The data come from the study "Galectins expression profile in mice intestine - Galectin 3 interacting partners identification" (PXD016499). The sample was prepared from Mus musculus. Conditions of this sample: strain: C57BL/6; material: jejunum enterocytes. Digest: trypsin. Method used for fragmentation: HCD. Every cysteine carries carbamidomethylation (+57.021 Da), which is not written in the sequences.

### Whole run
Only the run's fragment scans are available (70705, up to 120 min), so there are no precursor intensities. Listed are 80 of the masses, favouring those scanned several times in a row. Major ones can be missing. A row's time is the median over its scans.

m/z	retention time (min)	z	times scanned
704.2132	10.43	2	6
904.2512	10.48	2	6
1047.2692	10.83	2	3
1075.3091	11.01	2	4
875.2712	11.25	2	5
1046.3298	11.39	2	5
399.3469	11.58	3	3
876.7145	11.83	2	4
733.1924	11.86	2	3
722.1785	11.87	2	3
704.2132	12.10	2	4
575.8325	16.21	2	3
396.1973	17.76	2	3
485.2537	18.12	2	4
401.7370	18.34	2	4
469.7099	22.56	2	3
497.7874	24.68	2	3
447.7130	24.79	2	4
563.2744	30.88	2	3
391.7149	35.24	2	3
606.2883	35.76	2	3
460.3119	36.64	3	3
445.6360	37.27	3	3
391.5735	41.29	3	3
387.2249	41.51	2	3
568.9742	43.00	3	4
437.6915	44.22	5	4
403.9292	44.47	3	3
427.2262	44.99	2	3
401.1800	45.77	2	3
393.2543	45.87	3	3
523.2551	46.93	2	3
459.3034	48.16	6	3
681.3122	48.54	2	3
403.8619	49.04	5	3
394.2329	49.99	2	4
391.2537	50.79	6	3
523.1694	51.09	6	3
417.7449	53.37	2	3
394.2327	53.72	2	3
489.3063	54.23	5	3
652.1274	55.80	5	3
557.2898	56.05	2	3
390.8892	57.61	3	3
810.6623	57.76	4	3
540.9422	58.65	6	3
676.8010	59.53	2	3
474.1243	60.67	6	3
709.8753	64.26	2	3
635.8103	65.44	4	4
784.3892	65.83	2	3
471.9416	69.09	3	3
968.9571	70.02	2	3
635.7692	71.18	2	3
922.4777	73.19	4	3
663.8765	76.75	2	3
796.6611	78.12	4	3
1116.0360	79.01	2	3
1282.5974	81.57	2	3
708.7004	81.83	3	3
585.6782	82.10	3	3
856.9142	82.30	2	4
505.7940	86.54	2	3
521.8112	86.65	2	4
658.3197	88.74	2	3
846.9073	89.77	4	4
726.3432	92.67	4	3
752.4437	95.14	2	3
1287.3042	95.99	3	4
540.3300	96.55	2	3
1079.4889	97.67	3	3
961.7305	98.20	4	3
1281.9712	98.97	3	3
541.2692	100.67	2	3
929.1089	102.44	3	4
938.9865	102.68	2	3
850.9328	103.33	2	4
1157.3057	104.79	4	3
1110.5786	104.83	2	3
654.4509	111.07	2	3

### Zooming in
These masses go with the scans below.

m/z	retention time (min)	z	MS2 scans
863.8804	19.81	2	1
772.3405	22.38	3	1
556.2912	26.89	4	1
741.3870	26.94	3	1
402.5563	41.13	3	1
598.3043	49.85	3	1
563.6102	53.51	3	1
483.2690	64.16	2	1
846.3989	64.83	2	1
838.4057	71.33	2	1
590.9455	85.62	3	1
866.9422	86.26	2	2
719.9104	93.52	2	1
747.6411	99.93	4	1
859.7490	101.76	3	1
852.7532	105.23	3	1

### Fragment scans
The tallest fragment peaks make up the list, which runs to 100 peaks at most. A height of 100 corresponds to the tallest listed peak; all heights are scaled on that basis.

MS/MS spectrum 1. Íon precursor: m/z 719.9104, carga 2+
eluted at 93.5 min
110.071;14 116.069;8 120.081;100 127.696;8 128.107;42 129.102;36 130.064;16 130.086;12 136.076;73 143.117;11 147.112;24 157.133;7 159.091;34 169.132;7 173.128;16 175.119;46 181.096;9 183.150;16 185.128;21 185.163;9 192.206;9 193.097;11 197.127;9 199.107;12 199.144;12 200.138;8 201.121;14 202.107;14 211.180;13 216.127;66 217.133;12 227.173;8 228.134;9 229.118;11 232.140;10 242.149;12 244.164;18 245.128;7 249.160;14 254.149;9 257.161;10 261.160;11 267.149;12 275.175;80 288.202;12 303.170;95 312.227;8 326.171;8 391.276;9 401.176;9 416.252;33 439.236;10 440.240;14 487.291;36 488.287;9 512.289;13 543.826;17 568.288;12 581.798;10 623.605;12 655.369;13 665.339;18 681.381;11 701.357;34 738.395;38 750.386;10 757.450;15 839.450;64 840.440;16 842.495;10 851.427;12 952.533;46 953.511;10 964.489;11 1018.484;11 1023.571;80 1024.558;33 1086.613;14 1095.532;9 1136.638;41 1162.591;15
Plausible peptides:
1. (ac)-LFIALTGLQHAGR (prob. 75%)
Matched peaks: 110.071 = imm. H, 120.081 = imm. F, 128.107 = a1, 157.133 = int IA-28, 175.119 = y1, 185.128 = int IA, 232.140 = y2, 242.149 = int LQ, 261.160 = int FI, 275.175 = a2, 303.170 = b2, 416.252 = b3, 440.240 = y4, 487.291 = b4, 512.289 = y10(2+), 568.288 = y5, 681.381 = y6, 738.395 = y7, 839.450 = y8, 952.533 = y9, 1023.571 = y10, 1136.638 = b10

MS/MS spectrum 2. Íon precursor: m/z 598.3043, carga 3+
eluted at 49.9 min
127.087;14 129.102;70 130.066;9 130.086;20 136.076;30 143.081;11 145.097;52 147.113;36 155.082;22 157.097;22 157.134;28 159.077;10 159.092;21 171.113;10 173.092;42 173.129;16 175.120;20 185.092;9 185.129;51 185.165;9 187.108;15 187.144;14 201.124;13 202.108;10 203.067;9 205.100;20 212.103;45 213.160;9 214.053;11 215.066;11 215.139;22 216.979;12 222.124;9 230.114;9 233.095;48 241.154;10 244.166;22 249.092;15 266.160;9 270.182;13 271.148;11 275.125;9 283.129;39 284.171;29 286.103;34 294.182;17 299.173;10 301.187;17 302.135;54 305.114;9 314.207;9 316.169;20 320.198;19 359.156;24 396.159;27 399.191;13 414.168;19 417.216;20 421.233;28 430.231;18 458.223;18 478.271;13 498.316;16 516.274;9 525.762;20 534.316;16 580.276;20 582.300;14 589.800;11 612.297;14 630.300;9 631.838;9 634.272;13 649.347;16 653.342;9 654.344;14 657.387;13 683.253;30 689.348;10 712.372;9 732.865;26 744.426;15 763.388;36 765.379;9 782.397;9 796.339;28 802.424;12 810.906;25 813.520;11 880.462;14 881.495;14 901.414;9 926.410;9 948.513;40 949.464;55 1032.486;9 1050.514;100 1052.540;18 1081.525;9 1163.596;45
Plausible peptides:
1. ATGVSDVITWNDIHHK (prob. 99%)
Matched peaks: 129.102 = y1-18, 130.086 = y1-17, 145.097 = a2, 147.113 = y1, 155.082 = b2-18, 159.092 = imm. W, 173.092 = b2, 212.103 = b3-18, 230.114 = b3, 266.160 = y2-18, 284.171 = y2, 302.135 = int VSD, 314.207 = int VIT, 316.169 = y5-18(2+), 359.156 = int GVSD, 421.233 = y3, 525.762 = y8(2+), 534.316 = y4, 582.300 = y9(2+), 612.297 = b7-18, 630.300 = b7, 631.838 = y10(2+), 649.347 = y5, 689.348 = y11(2+), 732.865 = y12(2+), 763.388 = y6, 782.397 = y13(2+), 810.906 = y14(2+), 949.464 = y7, 1032.486 = y8-18, 1050.514 = y8, 1163.596 = y9

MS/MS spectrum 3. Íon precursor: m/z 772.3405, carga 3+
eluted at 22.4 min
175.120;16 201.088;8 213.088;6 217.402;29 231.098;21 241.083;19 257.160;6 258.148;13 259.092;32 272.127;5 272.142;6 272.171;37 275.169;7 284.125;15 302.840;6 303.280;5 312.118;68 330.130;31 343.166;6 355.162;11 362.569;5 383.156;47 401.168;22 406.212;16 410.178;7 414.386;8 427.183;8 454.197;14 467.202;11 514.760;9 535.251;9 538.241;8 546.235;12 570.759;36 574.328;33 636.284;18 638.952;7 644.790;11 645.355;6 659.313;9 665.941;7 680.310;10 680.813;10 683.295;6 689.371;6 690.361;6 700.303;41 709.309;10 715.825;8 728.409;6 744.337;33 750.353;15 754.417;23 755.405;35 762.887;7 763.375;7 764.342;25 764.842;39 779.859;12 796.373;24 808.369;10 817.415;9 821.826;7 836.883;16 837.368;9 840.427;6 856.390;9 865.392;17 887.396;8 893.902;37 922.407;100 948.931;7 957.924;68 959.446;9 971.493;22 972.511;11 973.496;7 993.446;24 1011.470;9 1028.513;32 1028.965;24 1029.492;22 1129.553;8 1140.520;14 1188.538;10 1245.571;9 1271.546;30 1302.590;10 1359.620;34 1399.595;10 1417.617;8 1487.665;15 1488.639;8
Plausible peptides:
1. EEAAAGGGGGAGAGGGCGPGGADSSKPR (prob. 99%)
Matched peaks: 175.120 = y1, 201.088 = int EA, 231.098 = a2, 241.083 = b2-18, 259.092 = b2, 272.127 = int EAA, 272.171 = y2, 312.118 = b3-18, 330.130 = b3, 383.156 = b4-18, 401.168 = b4, 454.197 = b5-18, 514.760 = y11(2+), 574.328 = y5, 680.310 = y15(2+), 680.813 = y15(2+) M+1, 689.371 = y6, 700.303 = b9, 715.825 = y16(2+), 744.337 = y17(2+), 779.859 = y18(2+), 808.369 = y19(2+), 817.415 = y8, 836.883 = y20(2+), 856.390 = y21-18(2+), 865.392 = y21(2+), 893.902 = y22(2+), 922.407 = y23(2+), 948.931 = y24-18(2+), 957.924 = y24(2+), 971.493 = y10, 993.446 = y25(2+), 1011.470 = y11-17, 1028.513 = y11, 1028.965 = y26(2+), 1188.538 = y12, 1245.571 = y13, 1302.590 = y14, 1359.620 = y15, 1487.665 = y17

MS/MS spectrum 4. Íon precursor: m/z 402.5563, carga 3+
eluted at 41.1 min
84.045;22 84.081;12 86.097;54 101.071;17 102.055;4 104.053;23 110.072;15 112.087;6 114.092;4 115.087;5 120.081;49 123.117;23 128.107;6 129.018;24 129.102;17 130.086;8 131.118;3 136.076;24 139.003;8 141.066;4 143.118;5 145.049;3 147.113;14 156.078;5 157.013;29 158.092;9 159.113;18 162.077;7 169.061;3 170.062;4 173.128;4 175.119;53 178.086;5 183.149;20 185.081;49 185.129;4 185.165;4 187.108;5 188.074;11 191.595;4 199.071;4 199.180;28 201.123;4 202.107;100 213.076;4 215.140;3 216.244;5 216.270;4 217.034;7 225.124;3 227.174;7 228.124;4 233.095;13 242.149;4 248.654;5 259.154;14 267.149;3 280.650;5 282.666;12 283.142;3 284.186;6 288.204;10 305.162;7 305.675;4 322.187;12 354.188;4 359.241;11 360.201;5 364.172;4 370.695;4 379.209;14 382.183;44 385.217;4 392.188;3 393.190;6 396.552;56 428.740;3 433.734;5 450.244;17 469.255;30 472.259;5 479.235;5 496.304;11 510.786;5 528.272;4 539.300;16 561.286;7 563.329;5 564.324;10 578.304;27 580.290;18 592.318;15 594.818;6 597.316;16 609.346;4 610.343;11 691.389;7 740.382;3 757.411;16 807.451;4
Plausible peptides:
1. QGGRPIQFFR (prob. 99%)
Matched peaks: 84.045 = imm. Q-17, 86.097 = imm. L/I, 101.071 = a1, 112.087 = imm. R-17, 120.081 = imm. F, 158.092 = a2, 169.061 = b2-17, 175.119 = y1, 191.595 = b4-17(2+), 305.162 = y2-17, 322.187 = y2, 360.201 = b7-18(2+), 382.183 = b4-17, 396.552 = precursor-18(3+), 433.734 = b8-18(2+), 469.255 = y3, 479.235 = b5-17, 510.786 = y8(2+), 539.300 = y9(2+), 580.290 = y4-17, 592.318 = b6-17, 597.316 = y4, 609.346 = b6, 807.451 = y6
Likely co-fragmented peptide: LLQAGFR/2 at m/z 402.74, with 227.174 = b2, 379.209 = y3, 450.244 = y4, 578.304 = y5, 691.389 = y6

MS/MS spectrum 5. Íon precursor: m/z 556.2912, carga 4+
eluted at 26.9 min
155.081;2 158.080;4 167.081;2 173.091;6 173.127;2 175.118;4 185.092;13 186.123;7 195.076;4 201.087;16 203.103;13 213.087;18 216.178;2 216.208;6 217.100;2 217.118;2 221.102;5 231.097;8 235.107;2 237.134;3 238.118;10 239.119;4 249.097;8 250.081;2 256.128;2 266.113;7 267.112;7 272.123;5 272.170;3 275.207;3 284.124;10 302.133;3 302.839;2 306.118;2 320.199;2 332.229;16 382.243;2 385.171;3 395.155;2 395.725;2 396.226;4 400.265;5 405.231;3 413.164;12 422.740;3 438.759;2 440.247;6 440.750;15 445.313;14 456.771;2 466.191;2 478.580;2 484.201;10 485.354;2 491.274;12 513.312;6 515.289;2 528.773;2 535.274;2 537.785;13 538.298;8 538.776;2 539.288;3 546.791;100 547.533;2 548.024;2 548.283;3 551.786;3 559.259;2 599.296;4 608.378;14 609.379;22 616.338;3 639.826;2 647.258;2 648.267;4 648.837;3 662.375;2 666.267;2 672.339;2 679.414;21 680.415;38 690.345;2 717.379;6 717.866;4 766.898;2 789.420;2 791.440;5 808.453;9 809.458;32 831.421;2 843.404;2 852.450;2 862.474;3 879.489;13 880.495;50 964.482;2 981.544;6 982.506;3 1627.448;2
Plausible peptides:
1. EHGPVGLVHVGAHTNTTDKPR (prob. 90%)
Matched peaks: 175.118 = y1, 249.097 = b2-18, 267.112 = b2, 272.170 = y2, 306.118 = b3-18, 400.265 = y3, 478.580 = y13(3+), 515.289 = y4, 535.274 = y9(2+), 551.786 = precursor-18(4+), 559.259 = b6-18, 599.296 = y11(2+), 616.338 = y5, 639.826 = y12-18(2+), 648.837 = y12(2+), 672.339 = b7-18, 690.345 = b7, 717.379 = y6, 766.898 = y14(2+), 789.420 = b8, 831.421 = y7

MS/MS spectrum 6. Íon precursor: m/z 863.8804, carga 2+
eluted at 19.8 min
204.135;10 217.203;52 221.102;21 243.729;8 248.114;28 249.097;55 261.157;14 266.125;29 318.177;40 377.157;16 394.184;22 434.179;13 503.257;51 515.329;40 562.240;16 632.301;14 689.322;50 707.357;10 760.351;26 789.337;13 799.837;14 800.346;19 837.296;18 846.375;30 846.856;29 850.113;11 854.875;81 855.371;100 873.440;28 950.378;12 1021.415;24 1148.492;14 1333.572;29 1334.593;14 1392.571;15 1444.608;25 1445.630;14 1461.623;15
Plausible peptides:
1. QHQGQCDLAGEGQGGGK (prob. 99%)
Matched peaks: 204.135 = y2, 248.114 = b2-18, 249.097 = b2-17, 261.157 = y3, 266.125 = b2, 318.177 = y4, 377.157 = b3-17, 394.184 = b3, 434.179 = b4-17, 503.257 = y6, 562.240 = b5-17, 632.301 = y7, 689.322 = y8, 760.351 = y9, 799.837 = y16(2+), 837.296 = b7-17, 854.875 = precursor-18(2+), 855.371 = precursor-17(2+), 873.440 = y10, 950.378 = b8-17, 1021.415 = b9-17, 1148.492 = y12, 1333.572 = y14, 1392.571 = b13-17, 1444.608 = y15-17, 1461.623 = y15

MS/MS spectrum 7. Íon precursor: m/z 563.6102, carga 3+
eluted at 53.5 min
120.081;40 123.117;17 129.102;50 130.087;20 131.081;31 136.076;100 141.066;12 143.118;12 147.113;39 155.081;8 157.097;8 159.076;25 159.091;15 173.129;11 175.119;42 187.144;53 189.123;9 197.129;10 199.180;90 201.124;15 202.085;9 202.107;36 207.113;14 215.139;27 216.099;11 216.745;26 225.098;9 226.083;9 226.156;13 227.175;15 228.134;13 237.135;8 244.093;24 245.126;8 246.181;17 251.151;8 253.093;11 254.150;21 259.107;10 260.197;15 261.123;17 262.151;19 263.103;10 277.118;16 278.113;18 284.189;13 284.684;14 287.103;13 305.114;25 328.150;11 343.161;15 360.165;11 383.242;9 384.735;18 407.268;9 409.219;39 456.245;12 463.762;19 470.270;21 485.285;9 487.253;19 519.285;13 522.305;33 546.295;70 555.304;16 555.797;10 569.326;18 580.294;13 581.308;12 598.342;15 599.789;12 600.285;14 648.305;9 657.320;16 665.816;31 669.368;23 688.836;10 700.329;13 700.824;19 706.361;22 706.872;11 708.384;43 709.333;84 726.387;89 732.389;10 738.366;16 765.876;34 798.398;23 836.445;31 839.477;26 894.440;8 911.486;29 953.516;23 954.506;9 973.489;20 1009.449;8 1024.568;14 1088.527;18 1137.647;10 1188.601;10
Plausible peptides:
1. GTLSNQDHQWLFSR (prob. 99%)
Matched peaks: 120.081 = imm. F, 131.081 = a2, 141.066 = b2-18, 159.076 = b2, 159.091 = imm. W, 175.119 = y1, 245.126 = y2-17, 254.150 = b3-18, 262.151 = y2, 409.219 = y3, 487.253 = y7(2+), 522.305 = y4, 599.789 = y9-18(2+), 600.285 = y9-17(2+), 665.816 = y10(2+), 700.329 = y11-18(2+), 700.824 = y11-17(2+), 708.384 = y5, 709.333 = y11(2+), 765.876 = y12(2+), 836.445 = y6, 1088.527 = y8

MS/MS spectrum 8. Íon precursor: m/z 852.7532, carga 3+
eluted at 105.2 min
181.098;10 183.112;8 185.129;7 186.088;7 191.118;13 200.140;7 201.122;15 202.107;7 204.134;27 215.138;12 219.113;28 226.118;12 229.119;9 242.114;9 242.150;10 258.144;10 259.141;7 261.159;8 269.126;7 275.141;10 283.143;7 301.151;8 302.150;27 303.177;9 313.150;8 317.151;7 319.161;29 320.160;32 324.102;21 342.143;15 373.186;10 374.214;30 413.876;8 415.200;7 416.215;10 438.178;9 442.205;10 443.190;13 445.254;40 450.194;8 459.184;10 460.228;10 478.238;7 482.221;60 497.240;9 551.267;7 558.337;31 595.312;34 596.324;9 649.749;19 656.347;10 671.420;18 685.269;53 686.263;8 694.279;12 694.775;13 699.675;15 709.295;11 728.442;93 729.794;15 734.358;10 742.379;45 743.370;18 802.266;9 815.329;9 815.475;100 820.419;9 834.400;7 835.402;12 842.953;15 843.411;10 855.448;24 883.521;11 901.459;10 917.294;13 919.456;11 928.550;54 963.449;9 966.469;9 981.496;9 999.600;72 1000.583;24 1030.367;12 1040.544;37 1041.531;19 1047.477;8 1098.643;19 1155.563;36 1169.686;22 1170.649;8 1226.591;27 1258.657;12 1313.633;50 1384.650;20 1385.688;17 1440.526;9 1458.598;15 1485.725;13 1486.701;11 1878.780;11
Plausible peptides:
1. YCTFN(deam)DDIQGTAAVALSGLLAAQR (prob. 85%)
Matched peaks: 242.150 = int AAV, 258.144 = int LSG, 301.151 = int GTAA, 303.177 = y2, 324.102 = b2, 374.214 = y3, 445.254 = y4, 558.337 = y5, 671.420 = y6, 728.442 = y7, 802.266 = b6, 815.475 = y8, 917.294 = b7, 928.550 = y9, 999.600 = y10, 1030.367 = b8, 1098.643 = y11, 1169.686 = y12, 1458.598 = b13

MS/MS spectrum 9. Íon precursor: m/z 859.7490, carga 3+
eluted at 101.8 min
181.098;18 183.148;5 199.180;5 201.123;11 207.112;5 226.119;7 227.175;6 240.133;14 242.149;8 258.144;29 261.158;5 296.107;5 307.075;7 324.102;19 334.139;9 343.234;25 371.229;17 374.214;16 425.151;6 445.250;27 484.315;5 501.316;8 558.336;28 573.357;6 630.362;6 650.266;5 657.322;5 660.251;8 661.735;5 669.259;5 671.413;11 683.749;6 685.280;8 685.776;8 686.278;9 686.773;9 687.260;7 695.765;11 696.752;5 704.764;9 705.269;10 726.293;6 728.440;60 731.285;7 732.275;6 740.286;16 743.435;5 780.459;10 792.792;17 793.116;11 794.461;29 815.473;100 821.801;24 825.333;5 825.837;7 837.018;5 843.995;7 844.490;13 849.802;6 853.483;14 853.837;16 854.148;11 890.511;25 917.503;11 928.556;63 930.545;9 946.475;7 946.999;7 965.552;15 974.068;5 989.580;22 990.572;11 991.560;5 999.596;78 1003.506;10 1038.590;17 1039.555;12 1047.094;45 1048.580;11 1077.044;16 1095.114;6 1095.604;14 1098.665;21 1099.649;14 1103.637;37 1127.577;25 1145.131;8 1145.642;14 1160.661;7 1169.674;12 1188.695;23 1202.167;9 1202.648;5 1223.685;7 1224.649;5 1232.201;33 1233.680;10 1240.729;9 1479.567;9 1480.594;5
Compared with scan 8, this peptide measures about 20.99 Da heavier. The peaks in common include that scan's y4, y5, y6, y7, y8, y9, y10 and y11. Shifted by that mass: that scan's b13 to 1479.567.
Plausible peptides:
1. YCTFNDDIQGTAAVALSGLLAAQR and a sodium ion in place of a proton (+21.982 Da), position not fixed by the fragments (prob. 90%)
Matched peaks: 240.133 = int LSG-18, 242.149 = int AAV, 258.144 = int LSG, 296.107 = a2, 324.102 = b2, 371.229 = int VALS, 374.214 = y3, 425.151 = b3, 445.250 = y4, 558.336 = y5, 671.413 = y6, 728.440 = y7, 815.473 = y8, 928.556 = y9, 999.596 = y10, 1003.506 = y20(2+), 1077.044 = y21(2+), 1098.665 = y11, 1127.577 = y22(2+), 1240.729 = y13, 1479.567 = b13

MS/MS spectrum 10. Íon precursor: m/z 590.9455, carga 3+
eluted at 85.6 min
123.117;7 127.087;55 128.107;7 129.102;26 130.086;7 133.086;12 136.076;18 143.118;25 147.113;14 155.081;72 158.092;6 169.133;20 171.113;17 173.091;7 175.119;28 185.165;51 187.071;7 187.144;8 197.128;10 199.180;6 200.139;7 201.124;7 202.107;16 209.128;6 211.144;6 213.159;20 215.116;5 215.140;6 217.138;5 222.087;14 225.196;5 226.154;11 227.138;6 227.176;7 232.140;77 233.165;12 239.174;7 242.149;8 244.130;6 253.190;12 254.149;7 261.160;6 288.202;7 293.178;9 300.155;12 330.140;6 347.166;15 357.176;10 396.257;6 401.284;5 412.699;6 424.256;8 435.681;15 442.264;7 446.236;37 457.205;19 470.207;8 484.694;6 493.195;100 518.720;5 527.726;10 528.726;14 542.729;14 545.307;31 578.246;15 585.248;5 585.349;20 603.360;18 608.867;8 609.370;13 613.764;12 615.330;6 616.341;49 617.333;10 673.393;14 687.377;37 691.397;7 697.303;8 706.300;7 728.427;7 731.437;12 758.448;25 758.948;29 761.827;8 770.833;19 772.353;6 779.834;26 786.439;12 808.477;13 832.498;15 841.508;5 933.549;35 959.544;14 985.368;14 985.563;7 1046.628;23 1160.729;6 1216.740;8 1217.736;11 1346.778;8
Plausible peptides:
1. VIFLEDDDVAAVVDGR plus a calcium ion in place of two protons (+37.947 Da), site not determined (prob. 90%)
Matched peaks: 158.092 = y1-17, 175.119 = y1, 185.165 = a2, 213.159 = b2, 215.116 = y2-17, 232.140 = y2, 242.149 = int VAA, 300.155 = y6-17(2+), 330.140 = y3-17, 347.166 = y3, 357.176 = int DVAA, 446.236 = y4, 518.720 = y10-18(2+), 527.726 = y10(2+), 545.307 = y5, 585.248 = y11(2+), 616.341 = y6, 687.377 = y7, 697.303 = y13-18(2+), 706.300 = y13(2+), 770.833 = y14-18(2+), 779.834 = y14(2+), 786.439 = y8, 985.368 = b8

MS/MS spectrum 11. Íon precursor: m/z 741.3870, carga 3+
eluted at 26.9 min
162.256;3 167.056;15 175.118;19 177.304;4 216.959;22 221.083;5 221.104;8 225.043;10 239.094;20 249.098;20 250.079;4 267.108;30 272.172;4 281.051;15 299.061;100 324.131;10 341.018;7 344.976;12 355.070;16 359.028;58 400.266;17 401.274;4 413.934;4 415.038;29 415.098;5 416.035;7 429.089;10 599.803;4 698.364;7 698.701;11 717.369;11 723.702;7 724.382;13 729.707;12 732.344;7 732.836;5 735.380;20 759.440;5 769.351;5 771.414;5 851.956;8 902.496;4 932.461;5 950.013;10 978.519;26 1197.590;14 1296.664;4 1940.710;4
Same neutral mass as scan 5, in a different charge state and at about the same time. Shared peaks include scan 5's b2, y1, y2 and y3.
Plausible peptides:
1. EHGPVGLVHVGAHTNTTDKPR (prob. 99%)
Matched peaks: 175.118 = y1, 249.098 = b2-18, 267.108 = b2, 272.172 = y2, 324.131 = b3, 400.266 = y3, 717.369 = y13(2+), 735.380 = precursor-18(3+), 771.414 = b8-18, 851.956 = y16(2+), 932.461 = y8, 950.013 = y18(2+), 978.519 = y19(2+), 1197.590 = y11, 1296.664 = y12

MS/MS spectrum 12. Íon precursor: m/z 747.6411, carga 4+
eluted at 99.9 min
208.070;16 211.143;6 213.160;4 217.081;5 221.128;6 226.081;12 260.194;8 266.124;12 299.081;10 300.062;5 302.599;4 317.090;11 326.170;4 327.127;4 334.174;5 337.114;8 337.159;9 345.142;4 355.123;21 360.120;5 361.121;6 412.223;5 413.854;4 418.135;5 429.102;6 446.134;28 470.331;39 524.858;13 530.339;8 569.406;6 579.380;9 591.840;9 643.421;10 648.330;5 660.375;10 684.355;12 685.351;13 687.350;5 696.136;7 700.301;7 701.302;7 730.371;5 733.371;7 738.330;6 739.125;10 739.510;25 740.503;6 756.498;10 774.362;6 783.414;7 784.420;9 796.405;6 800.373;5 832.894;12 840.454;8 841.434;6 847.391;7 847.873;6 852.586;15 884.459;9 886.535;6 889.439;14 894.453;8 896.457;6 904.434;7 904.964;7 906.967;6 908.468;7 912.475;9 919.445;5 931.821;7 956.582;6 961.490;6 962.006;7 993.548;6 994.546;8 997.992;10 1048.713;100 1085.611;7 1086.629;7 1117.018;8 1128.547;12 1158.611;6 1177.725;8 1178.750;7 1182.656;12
Plausible peptides:
1. GHAAPILYAVWAEAGFLPEAELLNLRK and a calcium ion in place of two protons (+37.947 Da), position not fixed by the fragments (prob. 90%)
Matched peaks: 266.124 = b3, 337.159 = b4, 412.223 = b8(2+), 530.339 = y4, 591.840 = y10(2+), 643.421 = y5, 660.375 = b7, 756.498 = y6, 884.459 = y23(3+), 896.457 = y16-17(2+), 904.964 = y16(2+), 931.821 = y25(3+), 956.582 = y8, 993.548 = b10, 994.546 = b10 M+1, 997.992 = y17(2+), 1085.611 = y9, 1182.656 = y10

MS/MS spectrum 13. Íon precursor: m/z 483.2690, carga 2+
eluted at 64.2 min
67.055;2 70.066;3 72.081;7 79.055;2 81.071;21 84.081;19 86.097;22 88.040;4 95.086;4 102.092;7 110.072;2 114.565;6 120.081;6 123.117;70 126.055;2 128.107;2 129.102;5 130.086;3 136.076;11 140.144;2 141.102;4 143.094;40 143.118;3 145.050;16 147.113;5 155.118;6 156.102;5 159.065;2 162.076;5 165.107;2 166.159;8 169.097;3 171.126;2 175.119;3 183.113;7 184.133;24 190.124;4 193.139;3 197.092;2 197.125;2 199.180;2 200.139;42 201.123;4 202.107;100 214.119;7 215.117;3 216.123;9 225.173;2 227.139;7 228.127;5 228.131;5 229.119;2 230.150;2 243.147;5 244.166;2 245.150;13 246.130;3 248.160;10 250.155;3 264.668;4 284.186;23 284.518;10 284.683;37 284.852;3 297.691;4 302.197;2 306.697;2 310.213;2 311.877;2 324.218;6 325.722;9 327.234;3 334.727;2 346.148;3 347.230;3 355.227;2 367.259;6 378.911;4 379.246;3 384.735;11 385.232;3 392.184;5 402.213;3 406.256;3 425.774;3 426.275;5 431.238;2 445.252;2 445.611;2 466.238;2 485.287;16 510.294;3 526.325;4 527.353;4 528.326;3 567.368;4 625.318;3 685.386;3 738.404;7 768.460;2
Plausible peptides:
1. NILDYVTK (prob. 99%)
Matched peaks: 72.081 = imm. V, 84.081 = imm. K-17, 86.097 = imm. L/I, 88.040 = imm. D, 129.102 = y1-18, 130.086 = y1-17, 136.076 = imm. Y, 147.113 = y1, 200.139 = a2, 228.131 = b2, 230.150 = y2-18, 248.160 = y2, 347.230 = y3, 510.294 = y4, 625.318 = y5, 738.404 = y6

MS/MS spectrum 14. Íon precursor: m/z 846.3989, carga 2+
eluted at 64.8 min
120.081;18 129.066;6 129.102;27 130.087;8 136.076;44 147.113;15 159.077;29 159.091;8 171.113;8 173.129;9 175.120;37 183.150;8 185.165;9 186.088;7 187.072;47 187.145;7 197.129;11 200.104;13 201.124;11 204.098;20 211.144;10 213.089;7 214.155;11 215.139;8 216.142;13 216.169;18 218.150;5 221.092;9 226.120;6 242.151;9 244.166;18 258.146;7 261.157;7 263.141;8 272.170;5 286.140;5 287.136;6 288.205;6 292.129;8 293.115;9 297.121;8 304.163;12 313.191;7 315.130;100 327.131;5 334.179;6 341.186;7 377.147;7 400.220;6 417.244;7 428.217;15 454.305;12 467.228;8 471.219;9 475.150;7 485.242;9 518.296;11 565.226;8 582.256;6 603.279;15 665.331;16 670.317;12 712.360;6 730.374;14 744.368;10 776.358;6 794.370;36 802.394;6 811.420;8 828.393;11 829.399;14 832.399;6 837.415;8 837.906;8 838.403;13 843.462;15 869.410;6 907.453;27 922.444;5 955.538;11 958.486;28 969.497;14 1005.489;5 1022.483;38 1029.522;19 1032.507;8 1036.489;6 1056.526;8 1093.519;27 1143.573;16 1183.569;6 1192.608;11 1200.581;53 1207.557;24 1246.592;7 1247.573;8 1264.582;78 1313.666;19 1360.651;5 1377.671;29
Plausible peptides:
1. DAQLGNADIEM(ox)TLER (prob. 99%)
Matched peaks: 159.077 = a2, 171.113 = int LG, 175.120 = y1, 186.088 = int NA, 187.072 = b2, 187.145 = int TL-28, 197.129 = int TL-18, 200.104 = int AQ, 214.155 = int QL-28, 215.139 = int TL, 242.151 = int QL, 287.136 = a3, 297.121 = b3-18, 304.163 = y2, 315.130 = b3, 400.220 = y3-17, 417.244 = y3, 428.217 = b4, 467.228 = b5-18, 485.242 = b5, 518.296 = y4, 582.256 = b6-17, 665.331 = y5, 670.317 = b7, 730.374 = y6-64, 744.368 = y13-18(2+), 776.358 = y6-18, 794.370 = y6, 843.462 = y7-64, 907.453 = y7, 958.486 = y8-64, 1022.483 = y8, 1029.522 = y9-64, 1093.519 = y9, 1200.581 = y11-64, 1207.557 = y10, 1246.592 = y11-18, 1247.573 = y11-17, 1264.582 = y11, 1313.666 = y12-64, 1360.651 = y12-17, 1377.671 = y12

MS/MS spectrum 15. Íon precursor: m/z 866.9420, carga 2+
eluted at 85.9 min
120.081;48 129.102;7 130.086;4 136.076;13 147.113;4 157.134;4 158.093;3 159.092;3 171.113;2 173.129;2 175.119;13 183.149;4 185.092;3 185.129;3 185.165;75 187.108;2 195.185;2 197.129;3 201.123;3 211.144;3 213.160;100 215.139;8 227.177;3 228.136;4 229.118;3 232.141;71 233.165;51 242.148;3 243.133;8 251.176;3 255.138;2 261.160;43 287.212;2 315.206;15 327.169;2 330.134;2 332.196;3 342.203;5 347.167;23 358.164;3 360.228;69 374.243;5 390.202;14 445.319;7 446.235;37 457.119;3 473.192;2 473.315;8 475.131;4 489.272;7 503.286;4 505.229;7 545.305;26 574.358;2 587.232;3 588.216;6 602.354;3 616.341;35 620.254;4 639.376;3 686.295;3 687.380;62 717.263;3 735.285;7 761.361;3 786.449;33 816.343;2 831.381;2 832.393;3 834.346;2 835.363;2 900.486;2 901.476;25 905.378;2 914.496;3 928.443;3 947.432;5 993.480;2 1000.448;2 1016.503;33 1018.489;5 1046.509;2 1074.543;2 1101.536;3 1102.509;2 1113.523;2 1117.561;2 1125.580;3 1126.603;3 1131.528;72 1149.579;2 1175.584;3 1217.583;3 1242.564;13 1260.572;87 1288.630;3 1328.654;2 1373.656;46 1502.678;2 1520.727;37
Compared with scan 10, the neutral mass is about 37.95 Da lighter. Recurring here: scan 10's y1, y2, y3, y4, y5, y6, y7 and y8. Shifted by that mass: that scan's b8 to 947.432.
Plausible peptides:
1. VIFLEDDDVAAVVDGR (prob. 99%)
Matched peaks: 120.081 = imm. F, 158.093 = y1-17, 171.113 = int VA, 175.119 = y1, 185.165 = a2, 213.160 = b2, 215.139 = int LE-28, 232.141 = y2, 233.165 = int IF-28, 242.148 = int VAA, 243.133 = int LE, 261.160 = int IF, 347.167 = y3, 358.164 = int LED, 360.228 = b3, 374.243 = int IFL, 390.202 = int FLE, 445.319 = a4, 446.235 = y4, 473.192 = int LEDD, 473.315 = b4, 475.131 = int EDDD, 503.286 = int IFLE, 505.229 = int FLED, 545.305 = y5, 574.358 = a5, 602.354 = b5, 616.341 = y6, 687.380 = y7, 786.449 = y8, 901.476 = y9, 947.432 = b8, 1016.503 = y10, 1046.509 = b9, 1113.523 = y11-18, 1131.528 = y11, 1242.564 = y12-18, 1260.572 = y12, 1373.656 = y13, 1520.727 = y14

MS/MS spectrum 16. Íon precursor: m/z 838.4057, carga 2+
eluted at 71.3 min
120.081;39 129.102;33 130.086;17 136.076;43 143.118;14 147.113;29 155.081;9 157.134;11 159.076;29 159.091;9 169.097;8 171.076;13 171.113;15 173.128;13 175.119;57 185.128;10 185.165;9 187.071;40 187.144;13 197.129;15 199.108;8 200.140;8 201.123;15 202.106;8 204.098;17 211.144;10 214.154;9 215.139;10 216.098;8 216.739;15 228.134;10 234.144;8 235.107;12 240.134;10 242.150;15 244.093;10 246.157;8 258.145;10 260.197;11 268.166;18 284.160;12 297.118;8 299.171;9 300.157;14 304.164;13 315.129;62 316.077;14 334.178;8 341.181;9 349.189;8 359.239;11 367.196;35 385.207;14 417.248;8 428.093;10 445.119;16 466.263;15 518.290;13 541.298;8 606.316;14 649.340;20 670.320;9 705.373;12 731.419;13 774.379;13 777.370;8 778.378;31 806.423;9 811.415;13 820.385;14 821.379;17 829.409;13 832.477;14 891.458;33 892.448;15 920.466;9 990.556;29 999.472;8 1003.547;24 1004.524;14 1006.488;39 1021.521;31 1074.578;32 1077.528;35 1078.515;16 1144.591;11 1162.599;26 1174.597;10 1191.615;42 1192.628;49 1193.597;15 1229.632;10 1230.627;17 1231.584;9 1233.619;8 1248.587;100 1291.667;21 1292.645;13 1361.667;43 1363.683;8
Compared with scan 14, the neutral mass is about 15.99 Da lighter. The peaks in common include scan 14's b2, b3, b7, y1, y2, y3 and y4. Moved by the same mass: that scan's y5 to 649.340, y6 to 778.378, y7 to 891.458, y8 to 1006.488, y9 to 1077.528.
Plausible peptides:
1. DAQLGNADIEMTLER (prob. 99%)
Matched peaks: 159.076 = a2, 175.119 = y1, 187.071 = b2, 297.118 = b3-18, 299.171 = int QLG, 300.157 = int ADI, 304.164 = y2, 315.129 = b3, 417.248 = y3, 518.290 = y4, 649.340 = y5, 670.320 = b7, 778.378 = y6, 829.409 = precursor-18(2+), 891.458 = y7, 1006.488 = y8, 1077.528 = y9, 1231.584 = y11-17, 1248.587 = y11, 1361.667 = y12

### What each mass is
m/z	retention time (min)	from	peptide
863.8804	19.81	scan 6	QHQGQCDLAGEGQGGGK
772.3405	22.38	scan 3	EEAAAGGGGGAGAGGGCGPGGADSSKPR
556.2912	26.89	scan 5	EHGPVGLVHVGAHTNTTDKPR
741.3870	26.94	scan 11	EHGPVGLVHVGAHTNTTDKPR
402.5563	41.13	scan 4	QGGRPIQFFR
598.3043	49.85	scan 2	ATGVSDVITWNDIHHK
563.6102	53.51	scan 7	GTLSNQDHQWLFSR
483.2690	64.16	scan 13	NILDYVTK
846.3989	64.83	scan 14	DAQLGNADIEM(ox)TLER
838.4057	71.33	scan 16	DAQLGNADIEMTLER
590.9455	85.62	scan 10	VIFLEDDDVAAVVDGR and a calcium ion in place of two protons (+37.947 Da), position not fixed by the fragments
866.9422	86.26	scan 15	VIFLEDDDVAAVVDGR
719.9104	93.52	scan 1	(ac)-LFIALTGLQHAGR (uncertain)
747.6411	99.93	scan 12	GHAAPILYAVWAEAGFLPEAELLNLRK plus a calcium ion in place of two protons (+37.947 Da), site not determined
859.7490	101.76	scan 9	YCTFNDDIQGTAAVALSGLLAAQR and a sodium ion in place of a proton (+21.982 Da), position not fixed by the fragments
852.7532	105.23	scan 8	YCTFN(deam)DDIQGTAAVALSGLLAAQR